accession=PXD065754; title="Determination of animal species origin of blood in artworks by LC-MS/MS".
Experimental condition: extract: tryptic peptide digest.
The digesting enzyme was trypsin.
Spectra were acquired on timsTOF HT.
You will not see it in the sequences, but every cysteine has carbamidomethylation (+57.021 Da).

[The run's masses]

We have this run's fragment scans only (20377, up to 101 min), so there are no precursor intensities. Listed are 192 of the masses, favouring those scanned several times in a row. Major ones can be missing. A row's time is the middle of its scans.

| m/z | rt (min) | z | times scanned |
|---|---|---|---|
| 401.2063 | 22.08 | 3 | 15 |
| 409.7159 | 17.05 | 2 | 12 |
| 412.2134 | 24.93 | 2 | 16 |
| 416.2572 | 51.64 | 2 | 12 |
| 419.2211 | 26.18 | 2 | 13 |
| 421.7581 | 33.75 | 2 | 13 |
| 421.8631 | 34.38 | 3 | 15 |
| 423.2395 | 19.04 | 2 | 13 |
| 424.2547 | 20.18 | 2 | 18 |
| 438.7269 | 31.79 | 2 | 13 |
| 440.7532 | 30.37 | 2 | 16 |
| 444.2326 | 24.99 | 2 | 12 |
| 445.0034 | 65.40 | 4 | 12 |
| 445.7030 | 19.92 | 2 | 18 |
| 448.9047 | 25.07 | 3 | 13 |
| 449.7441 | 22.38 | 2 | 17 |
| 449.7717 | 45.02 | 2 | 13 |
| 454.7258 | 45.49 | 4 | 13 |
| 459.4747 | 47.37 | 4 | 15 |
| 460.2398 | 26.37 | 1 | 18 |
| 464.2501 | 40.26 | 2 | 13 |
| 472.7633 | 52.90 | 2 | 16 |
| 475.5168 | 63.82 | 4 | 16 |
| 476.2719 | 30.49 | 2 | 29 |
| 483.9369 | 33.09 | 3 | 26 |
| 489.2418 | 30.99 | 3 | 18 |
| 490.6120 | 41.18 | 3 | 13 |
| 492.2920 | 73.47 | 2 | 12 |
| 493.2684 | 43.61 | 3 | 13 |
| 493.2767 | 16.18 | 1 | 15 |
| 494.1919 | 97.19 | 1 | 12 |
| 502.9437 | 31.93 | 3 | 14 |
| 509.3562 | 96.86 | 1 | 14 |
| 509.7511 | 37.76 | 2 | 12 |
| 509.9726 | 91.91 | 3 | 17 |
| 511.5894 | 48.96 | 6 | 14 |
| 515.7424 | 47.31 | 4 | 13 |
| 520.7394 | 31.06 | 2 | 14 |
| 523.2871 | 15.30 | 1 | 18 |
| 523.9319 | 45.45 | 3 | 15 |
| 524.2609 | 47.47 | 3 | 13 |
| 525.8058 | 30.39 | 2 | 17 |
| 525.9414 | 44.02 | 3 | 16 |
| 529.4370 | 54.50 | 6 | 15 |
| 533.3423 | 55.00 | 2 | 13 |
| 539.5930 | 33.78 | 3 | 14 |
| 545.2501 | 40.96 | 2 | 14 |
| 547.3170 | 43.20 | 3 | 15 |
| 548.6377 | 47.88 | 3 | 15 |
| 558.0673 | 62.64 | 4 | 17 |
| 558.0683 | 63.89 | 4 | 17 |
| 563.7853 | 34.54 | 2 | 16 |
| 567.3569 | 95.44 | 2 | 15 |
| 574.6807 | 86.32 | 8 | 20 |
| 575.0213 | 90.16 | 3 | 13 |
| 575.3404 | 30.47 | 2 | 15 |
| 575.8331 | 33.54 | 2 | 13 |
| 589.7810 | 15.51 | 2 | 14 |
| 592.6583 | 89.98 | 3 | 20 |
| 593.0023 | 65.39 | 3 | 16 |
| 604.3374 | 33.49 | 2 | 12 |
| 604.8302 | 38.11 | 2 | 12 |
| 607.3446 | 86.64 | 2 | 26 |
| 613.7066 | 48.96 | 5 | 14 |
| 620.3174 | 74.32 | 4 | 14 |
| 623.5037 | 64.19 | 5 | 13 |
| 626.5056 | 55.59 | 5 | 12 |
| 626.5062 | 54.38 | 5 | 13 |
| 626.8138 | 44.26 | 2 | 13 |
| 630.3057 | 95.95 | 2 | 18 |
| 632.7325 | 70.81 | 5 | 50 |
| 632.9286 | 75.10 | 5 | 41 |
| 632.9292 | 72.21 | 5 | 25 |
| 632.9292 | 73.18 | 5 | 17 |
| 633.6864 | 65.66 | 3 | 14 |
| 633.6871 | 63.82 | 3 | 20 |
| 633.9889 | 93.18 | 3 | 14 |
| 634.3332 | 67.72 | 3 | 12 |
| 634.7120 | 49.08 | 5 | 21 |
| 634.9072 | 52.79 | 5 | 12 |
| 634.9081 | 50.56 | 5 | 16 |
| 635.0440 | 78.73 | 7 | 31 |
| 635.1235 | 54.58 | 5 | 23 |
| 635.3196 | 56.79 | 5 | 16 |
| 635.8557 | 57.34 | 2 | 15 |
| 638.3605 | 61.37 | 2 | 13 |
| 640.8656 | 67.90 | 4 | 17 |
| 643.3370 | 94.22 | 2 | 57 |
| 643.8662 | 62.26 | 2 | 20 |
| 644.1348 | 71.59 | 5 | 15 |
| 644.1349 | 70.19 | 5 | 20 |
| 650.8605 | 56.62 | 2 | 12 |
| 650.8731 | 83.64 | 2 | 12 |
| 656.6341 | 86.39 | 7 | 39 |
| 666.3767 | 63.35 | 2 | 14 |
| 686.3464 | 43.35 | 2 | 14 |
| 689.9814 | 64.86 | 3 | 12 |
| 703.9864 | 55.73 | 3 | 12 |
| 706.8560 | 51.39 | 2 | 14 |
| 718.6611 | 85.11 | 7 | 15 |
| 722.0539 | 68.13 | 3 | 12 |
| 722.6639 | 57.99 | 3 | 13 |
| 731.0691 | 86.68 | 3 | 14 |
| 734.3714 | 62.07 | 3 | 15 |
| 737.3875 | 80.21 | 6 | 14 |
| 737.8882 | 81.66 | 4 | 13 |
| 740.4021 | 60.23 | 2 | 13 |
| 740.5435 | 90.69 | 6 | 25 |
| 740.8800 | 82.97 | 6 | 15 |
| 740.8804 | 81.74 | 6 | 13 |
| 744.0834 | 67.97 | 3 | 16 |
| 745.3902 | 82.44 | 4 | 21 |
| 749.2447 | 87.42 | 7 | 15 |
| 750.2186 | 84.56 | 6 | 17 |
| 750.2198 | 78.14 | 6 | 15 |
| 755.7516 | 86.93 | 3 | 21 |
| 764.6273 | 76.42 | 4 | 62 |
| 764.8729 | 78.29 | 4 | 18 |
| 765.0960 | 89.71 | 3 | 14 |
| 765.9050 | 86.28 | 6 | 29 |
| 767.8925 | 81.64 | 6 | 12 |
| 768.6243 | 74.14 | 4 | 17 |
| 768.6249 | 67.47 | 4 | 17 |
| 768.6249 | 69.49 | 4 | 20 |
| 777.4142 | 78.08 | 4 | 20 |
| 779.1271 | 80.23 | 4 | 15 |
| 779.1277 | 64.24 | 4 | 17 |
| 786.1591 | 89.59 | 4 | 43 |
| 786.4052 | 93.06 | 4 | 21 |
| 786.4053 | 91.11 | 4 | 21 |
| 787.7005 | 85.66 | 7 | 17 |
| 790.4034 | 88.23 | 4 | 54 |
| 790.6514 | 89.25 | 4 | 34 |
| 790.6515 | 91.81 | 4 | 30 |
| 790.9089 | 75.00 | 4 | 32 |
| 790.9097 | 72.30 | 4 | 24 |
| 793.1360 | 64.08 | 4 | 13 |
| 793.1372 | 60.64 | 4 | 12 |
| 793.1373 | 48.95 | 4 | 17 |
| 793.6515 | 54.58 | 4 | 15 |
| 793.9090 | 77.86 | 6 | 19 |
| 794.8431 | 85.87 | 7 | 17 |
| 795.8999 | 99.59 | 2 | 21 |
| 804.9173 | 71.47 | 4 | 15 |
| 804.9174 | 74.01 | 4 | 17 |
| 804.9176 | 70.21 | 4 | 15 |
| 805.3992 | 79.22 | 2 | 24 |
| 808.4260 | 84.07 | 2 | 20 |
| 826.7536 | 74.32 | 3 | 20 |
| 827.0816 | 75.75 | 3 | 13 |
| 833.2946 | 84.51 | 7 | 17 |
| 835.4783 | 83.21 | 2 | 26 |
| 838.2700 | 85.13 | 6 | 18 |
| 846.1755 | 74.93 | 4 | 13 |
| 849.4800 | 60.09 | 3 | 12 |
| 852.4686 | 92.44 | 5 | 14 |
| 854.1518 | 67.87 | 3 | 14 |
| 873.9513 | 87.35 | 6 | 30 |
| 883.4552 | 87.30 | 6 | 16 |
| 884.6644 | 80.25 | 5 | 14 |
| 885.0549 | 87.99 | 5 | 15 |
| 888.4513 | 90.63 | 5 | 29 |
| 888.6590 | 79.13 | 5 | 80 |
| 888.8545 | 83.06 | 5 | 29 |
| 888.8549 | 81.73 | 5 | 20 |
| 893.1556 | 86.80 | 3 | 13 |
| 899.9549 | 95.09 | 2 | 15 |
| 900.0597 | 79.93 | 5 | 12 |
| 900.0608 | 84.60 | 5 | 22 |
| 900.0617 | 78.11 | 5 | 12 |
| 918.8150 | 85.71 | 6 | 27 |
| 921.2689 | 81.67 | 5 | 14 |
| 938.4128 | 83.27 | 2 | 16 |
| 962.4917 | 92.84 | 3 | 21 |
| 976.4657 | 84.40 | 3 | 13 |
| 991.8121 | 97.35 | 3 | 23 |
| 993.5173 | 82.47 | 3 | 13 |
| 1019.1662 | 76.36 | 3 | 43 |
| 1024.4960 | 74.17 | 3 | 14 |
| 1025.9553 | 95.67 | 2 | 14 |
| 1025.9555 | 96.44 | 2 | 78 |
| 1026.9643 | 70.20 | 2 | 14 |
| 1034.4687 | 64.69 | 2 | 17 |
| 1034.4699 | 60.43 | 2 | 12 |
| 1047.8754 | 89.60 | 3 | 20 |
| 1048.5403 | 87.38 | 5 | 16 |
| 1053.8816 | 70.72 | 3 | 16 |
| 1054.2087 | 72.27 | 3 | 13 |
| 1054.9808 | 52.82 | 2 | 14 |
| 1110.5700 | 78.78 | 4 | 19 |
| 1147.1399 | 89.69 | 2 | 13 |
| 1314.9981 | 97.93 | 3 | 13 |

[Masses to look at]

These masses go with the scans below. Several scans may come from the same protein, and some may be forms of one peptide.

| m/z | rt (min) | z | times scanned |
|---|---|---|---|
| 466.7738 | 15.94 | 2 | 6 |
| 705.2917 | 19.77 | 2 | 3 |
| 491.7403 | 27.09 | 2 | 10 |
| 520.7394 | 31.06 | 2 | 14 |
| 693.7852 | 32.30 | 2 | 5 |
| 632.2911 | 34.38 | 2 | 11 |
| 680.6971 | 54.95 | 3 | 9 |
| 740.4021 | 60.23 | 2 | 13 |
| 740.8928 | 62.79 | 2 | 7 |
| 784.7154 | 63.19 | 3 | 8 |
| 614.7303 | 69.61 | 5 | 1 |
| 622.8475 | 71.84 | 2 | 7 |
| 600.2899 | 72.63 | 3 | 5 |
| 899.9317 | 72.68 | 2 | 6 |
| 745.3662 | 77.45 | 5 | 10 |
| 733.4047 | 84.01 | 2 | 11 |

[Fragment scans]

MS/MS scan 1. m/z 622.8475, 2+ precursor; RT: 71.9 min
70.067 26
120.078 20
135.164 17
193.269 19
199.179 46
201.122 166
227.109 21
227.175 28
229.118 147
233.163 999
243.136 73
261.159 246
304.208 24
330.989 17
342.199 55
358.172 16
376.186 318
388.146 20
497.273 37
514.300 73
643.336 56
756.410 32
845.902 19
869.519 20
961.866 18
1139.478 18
Possible peptides:
- FLDLLEPLER [secure, 99%]
Labelled peaks:
233.163	a2
376.186	b3
261.159	b2
201.122	internal LD-CO
229.118	internal LD
514.300	y4
643.336	y5
342.199	internal LDL
199.179	internal LL-CO
497.273	y4-NH3
756.410	y6
227.175	internal LL
70.067	Imm-P
869.519	y7
358.172	b3-H2O

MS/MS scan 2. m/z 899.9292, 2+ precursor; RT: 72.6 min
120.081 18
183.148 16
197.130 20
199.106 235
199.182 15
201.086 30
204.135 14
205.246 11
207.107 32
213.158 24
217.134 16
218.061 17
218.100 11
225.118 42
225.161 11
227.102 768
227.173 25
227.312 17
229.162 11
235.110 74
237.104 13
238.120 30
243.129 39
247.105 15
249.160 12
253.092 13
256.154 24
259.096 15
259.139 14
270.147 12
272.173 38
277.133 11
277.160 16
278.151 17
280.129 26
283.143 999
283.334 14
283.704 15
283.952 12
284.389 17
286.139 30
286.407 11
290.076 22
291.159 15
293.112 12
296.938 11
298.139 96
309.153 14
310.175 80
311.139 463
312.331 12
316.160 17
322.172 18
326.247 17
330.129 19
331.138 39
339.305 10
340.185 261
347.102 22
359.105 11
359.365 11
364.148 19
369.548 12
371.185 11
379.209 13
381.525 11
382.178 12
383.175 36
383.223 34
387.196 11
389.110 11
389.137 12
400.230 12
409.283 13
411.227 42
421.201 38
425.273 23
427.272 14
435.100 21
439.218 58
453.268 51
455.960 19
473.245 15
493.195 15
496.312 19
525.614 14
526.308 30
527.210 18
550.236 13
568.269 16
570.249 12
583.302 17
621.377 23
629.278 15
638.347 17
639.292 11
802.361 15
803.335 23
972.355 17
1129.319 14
Possible peptides:
- FYAPELLYYAEEYK [secure, 98%]
Labelled peaks:
283.143	a2
311.139	b2
340.185	internal PEL
298.139	internal APE
310.175	y2
439.218	y3
453.268	internal PELL
280.129	internal APE-H2O
330.129	internal AEE
364.148	internal YAE
527.210	internal YYAE
120.081	Imm-F
802.361	y6
493.195	internal YAEE
382.178	b3
639.292	y5

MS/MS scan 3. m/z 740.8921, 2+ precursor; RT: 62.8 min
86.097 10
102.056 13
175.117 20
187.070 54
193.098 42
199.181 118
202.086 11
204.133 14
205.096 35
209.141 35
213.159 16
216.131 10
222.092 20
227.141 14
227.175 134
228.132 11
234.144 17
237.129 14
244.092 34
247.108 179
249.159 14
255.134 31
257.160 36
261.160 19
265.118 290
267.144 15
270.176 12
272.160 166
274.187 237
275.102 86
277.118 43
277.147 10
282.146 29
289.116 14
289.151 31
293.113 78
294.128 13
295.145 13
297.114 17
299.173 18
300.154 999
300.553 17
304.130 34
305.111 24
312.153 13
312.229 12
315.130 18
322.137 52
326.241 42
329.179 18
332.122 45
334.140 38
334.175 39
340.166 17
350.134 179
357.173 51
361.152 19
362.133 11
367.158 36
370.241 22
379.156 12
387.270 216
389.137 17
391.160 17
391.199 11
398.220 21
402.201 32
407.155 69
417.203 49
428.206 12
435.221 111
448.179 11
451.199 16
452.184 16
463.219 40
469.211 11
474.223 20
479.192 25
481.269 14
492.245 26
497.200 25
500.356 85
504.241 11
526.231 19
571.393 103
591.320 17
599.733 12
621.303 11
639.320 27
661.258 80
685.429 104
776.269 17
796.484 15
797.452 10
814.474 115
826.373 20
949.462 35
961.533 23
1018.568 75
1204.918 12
Possible peptides:
- LGEYGFQ(deam)NALLVR [uncertain, 50%]
- LGEYGFQ(deam)NALIVR [uncertain, 50%]
The sequence fits with Ile and with Leu.
Labelled peaks (top candidate):
300.154	b3
265.118	internal EY-CO
274.187	y2
387.270	y3
350.134	internal GEY
272.160	a3
227.175	internal LL
199.181	internal LL-CO
814.474	y7
435.221	a4
685.429	y6
571.393	y5
275.102	internal EY-H2O
500.356	y4
293.113	internal EY
1018.568	y9
407.155	internal GEYG
187.070	internal GE
332.122	internal GEY-H2O
277.118	internal FQ(deam)
326.241	internal LLV
463.219	b4
334.140	internal GFQ(deam)
257.160	y2-NH3
205.096	internal GF
244.092	internal Q(deam)N
282.146	b3-H2O
497.200	internal EYGF
961.533	y8
370.241	y3-NH3
175.117	y1
299.173	internal NAL
315.130	internal Q(deam)NA
391.160	internal FQ(deam)N
591.320	y10^2
213.159	internal LV
481.269	y8^2
102.056	Imm-E
448.179	internal GFQ(deam)N
86.097	Imm-L/I
797.452	y7-NH3

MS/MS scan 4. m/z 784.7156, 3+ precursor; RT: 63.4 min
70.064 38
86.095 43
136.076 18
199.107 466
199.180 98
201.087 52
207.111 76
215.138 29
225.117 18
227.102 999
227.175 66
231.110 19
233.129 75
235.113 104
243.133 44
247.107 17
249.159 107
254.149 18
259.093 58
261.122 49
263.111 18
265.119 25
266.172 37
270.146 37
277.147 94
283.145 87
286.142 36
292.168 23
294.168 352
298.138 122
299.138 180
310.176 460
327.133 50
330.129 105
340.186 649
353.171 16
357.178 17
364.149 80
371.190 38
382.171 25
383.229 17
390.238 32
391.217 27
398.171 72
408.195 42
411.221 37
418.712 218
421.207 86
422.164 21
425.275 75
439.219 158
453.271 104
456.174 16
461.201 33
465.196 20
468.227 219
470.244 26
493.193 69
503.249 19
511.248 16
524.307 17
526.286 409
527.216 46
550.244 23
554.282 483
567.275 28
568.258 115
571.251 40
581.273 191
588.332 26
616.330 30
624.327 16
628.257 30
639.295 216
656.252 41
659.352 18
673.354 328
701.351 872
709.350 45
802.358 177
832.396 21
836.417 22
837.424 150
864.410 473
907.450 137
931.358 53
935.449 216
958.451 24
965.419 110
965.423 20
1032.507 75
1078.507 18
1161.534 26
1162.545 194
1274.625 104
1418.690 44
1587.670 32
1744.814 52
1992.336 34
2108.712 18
Relative to scan 2, this peptide measures about 553.28 Da heavier. Recurring here: that scan's y2, y3, y5 and y6. Moved by the same mass: that scan's b2 to 864.410 (b6 here), b3 to 935.449 (b7 here).
Possible peptides:
- RHPYFYAPELLYYAEEYK [secure, 99%]
Labelled peaks:
227.102	internal PE
701.351	b5
340.186	internal PEL
554.282	b4
864.410	b6
199.107	internal PE-CO
310.176	y2
526.286	a4
294.168	b2
673.354	a5
468.227	b7^2
935.449	b7
639.295	y5
581.273	b9^2
299.138	internal YY-CO
802.358	y6
439.219	y3
907.450	a7
298.138	internal APE
568.258	y4
330.129	internal AEE
1274.625	b10
453.271	internal PELL
199.180	internal LL-CO
421.207	y3-H2O
364.149	internal YAE
233.129	internal PY-CO
1032.507	b8
398.171	internal YYA
493.193	internal YAEE
227.175	internal LL
259.093	internal EE
201.087	internal AE
327.133	internal YY
261.122	internal PY
527.216	internal YYAE
709.350	y11^2
243.133	internal EL
86.095	Imm-L/I
571.251	internal PYFY
70.064	Imm-P
411.221	internal APEL
266.172	a2
461.201	internal YAPE
390.238	internal LLY
616.330	internal PELLY
215.138	internal EL-CO
391.217	b3
1161.534	b9
550.244	y4-H2O
836.417	a6
965.423	y7
136.076	Imm-Y
1078.507	y8

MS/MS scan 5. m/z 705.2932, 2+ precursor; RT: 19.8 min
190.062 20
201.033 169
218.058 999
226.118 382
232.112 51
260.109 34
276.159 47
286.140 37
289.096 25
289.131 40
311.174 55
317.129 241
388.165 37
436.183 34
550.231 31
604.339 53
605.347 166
Possible peptides:
- GCVADQSAANCEK [secure, 99%]
Labelled peaks:
218.058	b2
317.129	b3
232.112	internal CV-CO
276.159	y2
289.131	a3
388.165	b4
286.140	internal VAD
260.109	internal CV
436.183	y3
550.231	y4
190.062	a2

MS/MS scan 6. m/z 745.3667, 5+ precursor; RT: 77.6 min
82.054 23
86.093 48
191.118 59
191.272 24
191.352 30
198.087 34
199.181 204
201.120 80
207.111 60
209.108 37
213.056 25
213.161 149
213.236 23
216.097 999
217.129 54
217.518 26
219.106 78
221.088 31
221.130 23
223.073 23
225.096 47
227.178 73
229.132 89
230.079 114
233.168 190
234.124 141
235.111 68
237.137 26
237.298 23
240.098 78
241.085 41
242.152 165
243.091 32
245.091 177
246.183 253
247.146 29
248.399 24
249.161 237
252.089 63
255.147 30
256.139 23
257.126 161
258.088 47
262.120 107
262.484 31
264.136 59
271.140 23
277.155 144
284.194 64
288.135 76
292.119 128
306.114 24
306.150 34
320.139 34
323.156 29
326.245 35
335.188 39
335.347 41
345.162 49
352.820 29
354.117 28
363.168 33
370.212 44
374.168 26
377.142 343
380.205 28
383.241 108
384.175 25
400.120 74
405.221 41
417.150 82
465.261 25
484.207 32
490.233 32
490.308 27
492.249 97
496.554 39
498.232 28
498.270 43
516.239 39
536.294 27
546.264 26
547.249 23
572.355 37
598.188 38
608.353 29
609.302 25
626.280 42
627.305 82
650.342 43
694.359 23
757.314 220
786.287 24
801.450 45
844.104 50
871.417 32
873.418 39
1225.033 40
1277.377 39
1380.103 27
Possible peptides:
- FNDLGEEHFRGLVLVAFSQYLQQCPFEDHVK [probable, 90%]
Labelled peaks:
377.142	b3
246.183	y2
245.091	b2-NH3
234.124	a2
383.241	y3
262.120	b2
627.305	y5
498.270	y4
516.239	y8^2
490.233	b4
871.417	y7
609.302	y5-H2O
547.249	b5

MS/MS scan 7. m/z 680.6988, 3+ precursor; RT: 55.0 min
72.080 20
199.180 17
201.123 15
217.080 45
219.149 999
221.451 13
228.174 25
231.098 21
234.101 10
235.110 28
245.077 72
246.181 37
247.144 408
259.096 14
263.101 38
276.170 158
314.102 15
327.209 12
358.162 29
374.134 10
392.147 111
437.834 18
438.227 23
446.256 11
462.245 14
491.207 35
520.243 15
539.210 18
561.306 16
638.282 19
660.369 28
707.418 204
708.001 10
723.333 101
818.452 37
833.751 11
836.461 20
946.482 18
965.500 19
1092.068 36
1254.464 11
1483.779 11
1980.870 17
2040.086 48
Possible peptides:
- VFDEFKPLVEEPHNLVK [probable, 90%]
Labelled peaks:
219.149	a2
247.144	b2
707.418	y6
276.170	internal FK
392.147	internal FDE
245.077	internal DE
2040.086	precursor
217.080	internal DE-CO
263.101	internal FD
818.452	y7-H2O
246.181	y2
491.207	b4
358.162	internal VEE
72.080	Imm-V
836.461	y7
638.282	b5
965.500	y8
539.210	internal FDEF
520.243	internal DEFK
462.245	internal PHNL
374.134	internal FDE-H2O

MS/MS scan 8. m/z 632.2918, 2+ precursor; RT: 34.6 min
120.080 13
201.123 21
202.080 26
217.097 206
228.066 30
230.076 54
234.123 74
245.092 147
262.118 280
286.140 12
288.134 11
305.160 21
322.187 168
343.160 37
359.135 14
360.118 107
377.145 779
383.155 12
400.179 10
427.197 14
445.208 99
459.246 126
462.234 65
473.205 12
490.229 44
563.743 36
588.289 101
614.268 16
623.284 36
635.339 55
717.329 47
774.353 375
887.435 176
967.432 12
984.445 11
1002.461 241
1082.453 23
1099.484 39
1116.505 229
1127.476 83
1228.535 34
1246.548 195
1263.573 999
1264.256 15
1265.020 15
Against scan 6, this peptide measures about 2459.23 Da lighter. Recurring here: that scan's b2, b3 and b4.
Possible peptides:
- FNDLGEEHFR [secure, 99%]
Labelled peaks:
1263.573	precursor
377.145	b3
774.353	y6
262.118	b2
1002.461	y8
1116.505	y9
887.435	y7
322.187	y2
245.092	b2-NH3
459.246	y3
360.118	b3-NH3
588.289	y4
234.123	a2
462.234	a4
230.076	internal ND
717.329	y5
490.229	b4
1099.484	y9-NH3
343.160	internal NDL
623.284	precursor-H2O^2
202.080	internal ND-CO
305.160	y2-NH3
359.135	b3-H2O
120.080	Imm-F
473.205	b4-NH3
286.140	internal DLG
984.445	y8-H2O
400.179	internal NDLG

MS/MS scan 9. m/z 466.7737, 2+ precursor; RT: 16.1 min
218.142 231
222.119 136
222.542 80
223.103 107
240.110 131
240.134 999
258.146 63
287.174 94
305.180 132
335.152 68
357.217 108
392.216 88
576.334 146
Possible peptides:
- EKVLASSAK [secure, 99%]
Labelled peaks:
240.134	b2-H2O
576.334	y6
305.180	y3
357.217	b3
287.174	y3-H2O
392.216	y4
258.146	b2

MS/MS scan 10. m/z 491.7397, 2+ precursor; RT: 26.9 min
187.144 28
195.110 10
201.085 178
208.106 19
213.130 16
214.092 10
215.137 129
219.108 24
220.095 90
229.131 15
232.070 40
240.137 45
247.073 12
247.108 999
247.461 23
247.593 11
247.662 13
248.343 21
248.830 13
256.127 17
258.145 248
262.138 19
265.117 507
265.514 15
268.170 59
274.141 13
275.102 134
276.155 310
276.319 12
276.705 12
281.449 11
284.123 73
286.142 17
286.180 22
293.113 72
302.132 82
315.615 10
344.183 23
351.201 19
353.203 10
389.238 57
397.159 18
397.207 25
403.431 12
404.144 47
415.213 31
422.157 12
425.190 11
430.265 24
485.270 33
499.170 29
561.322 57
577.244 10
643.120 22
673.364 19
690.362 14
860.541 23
Possible peptides:
- EYEATLEK [probable, 95%]
Labelled peaks:
265.117	a2
276.155	y2
258.145	y2-H2O
275.102	b2-H2O
302.132	internal EAT
284.123	internal EAT-H2O
293.113	b2
389.238	y3
561.322	y5
404.144	b3-H2O
344.183	internal TLE
690.362	y6
422.157	b3

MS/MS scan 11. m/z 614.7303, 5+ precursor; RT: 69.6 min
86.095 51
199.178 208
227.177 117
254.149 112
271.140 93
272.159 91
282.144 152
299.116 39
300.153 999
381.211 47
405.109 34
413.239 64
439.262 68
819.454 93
Possible peptides:
- EAVLEGSDPLPRAPVLVLRFSYICPDR [uncertain, 60%]
Labelled peaks:
300.153	b3
282.144	b3-H2O
819.454	y13^2
272.159	a3
413.239	b4
86.095	Imm-L/I

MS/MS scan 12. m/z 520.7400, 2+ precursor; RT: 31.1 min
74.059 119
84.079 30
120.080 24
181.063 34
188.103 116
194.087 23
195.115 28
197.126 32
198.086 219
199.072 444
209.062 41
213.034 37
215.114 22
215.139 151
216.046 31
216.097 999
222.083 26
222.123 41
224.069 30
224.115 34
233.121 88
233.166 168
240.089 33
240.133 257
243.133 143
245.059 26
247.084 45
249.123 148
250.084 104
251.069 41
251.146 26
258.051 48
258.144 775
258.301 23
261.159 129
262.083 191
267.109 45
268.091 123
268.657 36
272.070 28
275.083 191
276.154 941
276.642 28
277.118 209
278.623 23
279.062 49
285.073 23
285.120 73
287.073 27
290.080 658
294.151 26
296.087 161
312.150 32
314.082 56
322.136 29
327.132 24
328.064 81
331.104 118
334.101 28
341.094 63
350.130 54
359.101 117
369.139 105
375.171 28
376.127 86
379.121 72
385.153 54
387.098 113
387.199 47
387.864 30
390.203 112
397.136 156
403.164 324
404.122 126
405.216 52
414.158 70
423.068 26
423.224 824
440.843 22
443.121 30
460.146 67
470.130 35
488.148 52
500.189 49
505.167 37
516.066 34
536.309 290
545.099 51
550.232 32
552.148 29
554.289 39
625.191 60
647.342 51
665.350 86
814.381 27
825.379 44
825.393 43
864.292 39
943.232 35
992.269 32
Possible peptides:
- TNCELFEK [probable, 95%]
Labelled peaks:
216.097	b2
276.154	y2
423.224	y3
258.144	y2-H2O
290.080	internal CE
199.072	b2-NH3
403.164	internal CEL
536.309	y4
198.086	b2-H2O
277.118	internal FE
275.083	internal NC
262.083	internal CE-CO
233.166	internal LF-CO
215.139	internal EL-CO
249.123	internal FE-CO
243.133	internal EL
261.159	internal LF
404.122	internal NCE
74.059	a1
359.101	b3-NH3
188.103	a2
390.203	internal ELF
376.127	b3
665.350	y5
385.153	internal CEL-H2O
488.148	b4-NH3
405.216	y3-H2O
647.342	y5-H2O
247.084	internal NC-CO
825.379	y6
505.167	b4
268.657	y4^2
550.232	internal CELF
272.070	internal CE-H2O
120.080	Imm-F

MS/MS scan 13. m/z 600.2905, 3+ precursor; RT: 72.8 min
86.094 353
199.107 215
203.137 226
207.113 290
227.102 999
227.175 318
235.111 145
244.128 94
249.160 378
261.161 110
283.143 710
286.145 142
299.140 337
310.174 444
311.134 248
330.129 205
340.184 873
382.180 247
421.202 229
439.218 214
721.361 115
The same neutral mass as scan 2, at another charge and at about the same time. Shared peaks include that scan's b2, b3, y2 and y3.
Possible peptides:
- FYAPELLYYAEEYK [favoured, 75%]
Labelled peaks:
340.184	internal PEL
283.143	a2
310.174	y2
86.094	Imm-L/I
311.134	b2
382.180	b3
421.202	y3-H2O
439.218	y3
330.129	internal AEE
721.361	b6

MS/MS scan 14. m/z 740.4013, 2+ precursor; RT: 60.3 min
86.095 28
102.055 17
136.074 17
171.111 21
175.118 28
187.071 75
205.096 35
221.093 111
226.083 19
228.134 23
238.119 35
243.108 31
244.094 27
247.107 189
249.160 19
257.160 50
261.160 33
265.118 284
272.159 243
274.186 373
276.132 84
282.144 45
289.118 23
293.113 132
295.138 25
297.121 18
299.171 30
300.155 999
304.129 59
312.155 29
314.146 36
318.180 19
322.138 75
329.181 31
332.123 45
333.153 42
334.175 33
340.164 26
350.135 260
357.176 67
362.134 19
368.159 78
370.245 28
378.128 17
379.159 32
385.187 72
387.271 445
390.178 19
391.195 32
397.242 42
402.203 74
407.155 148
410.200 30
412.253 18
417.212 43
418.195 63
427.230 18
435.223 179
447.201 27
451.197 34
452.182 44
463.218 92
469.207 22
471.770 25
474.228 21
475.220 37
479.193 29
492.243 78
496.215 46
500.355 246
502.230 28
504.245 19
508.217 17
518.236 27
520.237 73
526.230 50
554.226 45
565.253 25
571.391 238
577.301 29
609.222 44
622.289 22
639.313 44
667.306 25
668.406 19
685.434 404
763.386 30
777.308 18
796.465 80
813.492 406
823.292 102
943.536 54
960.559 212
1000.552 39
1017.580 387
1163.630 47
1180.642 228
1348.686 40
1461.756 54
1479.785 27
Possible peptides:
- LGEYGFQNALLVR [uncertain, 50%]
- LGEYGFQNALIVR [uncertain, 50%]
The sequence fits with Ile and with Leu.
Labelled peaks (top candidate):
300.155	b3
387.271	y3
813.492	y7
685.434	y6
1017.580	y9
274.186	y2
265.118	internal EY-CO
350.135	internal GEY
500.355	y4
272.159	a3
571.391	y5
1180.642	y10
960.559	y8
435.223	a4
407.155	internal GEYG
293.113	internal EY
221.093	internal YG
463.218	b4
276.132	internal FQ
796.465	y7-NH3
368.159	internal YGF
492.243	a5
187.071	internal GE
520.237	b5
943.536	y8-NH3
257.160	y2-NH3
496.215	internal YGFQ
282.144	b3-H2O
332.123	internal GEY-H2O
639.313	a6
333.153	internal GFQ
1348.686	y12-H2O
1000.552	y9-NH3
314.146	internal QNA
205.096	internal GF
243.108	internal QN
299.171	internal NAL
370.245	y3-NH3
86.095	Imm-L/I
502.230	b5-H2O
175.118	y1
1479.785	precursor
447.201	internal GFQN
667.306	b6
171.111	b2
668.406	y6-NH3
390.178	internal FQN
412.253	internal NALL
427.230	internal QNAL
136.074	Imm-Y
102.055	Imm-E

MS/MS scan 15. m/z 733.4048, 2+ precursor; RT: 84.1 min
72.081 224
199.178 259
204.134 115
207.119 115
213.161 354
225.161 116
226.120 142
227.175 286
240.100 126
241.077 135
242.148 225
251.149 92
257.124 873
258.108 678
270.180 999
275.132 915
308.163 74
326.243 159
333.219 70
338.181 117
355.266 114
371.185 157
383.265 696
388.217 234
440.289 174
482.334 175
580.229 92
Possible peptides:
- GLVLVAFSQYLQQ [probable, 90%]
Labelled peaks:
270.180	b3
275.132	y2
257.124	y2-H2O
383.265	b4
258.108	y2-NH3
213.161	internal LV
388.217	y3
242.148	internal LQ
72.081	Imm-V
482.334	b5
326.243	internal LVL
355.266	a4

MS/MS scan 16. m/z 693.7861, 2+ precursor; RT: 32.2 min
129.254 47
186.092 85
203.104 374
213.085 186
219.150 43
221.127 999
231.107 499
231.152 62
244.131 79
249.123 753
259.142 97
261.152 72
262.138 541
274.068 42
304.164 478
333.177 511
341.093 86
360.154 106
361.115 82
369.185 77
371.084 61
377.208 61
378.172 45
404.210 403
Possible peptides:
- GVFTECCEAADK [probable, 90%]
Labelled peaks:
262.138	y2
333.177	y3
304.164	b3
404.210	y4
361.115	internal CEA
244.131	y2-H2O

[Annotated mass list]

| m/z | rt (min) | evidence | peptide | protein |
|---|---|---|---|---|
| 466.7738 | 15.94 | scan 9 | EKVLASSAK | ALB |
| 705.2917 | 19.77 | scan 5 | GCVADQSAANCEK | ALB |
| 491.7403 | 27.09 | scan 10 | EYEATLEK | ALB |
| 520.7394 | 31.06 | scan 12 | TNCELFEK | ALB |
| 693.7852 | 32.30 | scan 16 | GVFTECCEAADK | ALB |
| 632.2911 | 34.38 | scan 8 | FNDLGEEHFR | ALB |
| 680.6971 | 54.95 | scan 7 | VFDEFKPLVEEPHNLVK | ALB |
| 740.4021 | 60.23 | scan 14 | LGEYGFQNALLVR (I or L uncertain) | ALB |
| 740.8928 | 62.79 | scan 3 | LGEYGFQ(deam)NALLVR (I or L uncertain) | ALB |
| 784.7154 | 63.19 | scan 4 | RHPYFYAPELLYYAEEYK | ALB |
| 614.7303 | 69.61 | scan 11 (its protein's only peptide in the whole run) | EAVLEGSDPLPRAPVLVLRFSYICPDR (uncertain) | STK11IP, if the peptide is right (rests on one peptide) |
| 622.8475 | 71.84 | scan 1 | FLDLLEPLER | SPTB |
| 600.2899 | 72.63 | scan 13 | FYAPELLYYAEEYK (uncertain) | ALB, if the peptide is right |
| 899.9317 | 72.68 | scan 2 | FYAPELLYYAEEYK | ALB |
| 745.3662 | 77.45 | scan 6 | FNDLGEEHFRGLVLVAFSQYLQQCPFEDHVK | ALB |
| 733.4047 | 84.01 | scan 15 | GLVLVAFSQYLQQ | ALB |

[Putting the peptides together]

- Scans 2, 3, 4, 5, 6, 7, 8, 9, 10, 12, 14, 15 and 16: 12 peptides of Albumin (ALB, P49064). These scans cover residues 35-65, 76-88, 169-198, 211-219, 376-383 and 397-434 of its 608 residues. Scan 13 may belong here too.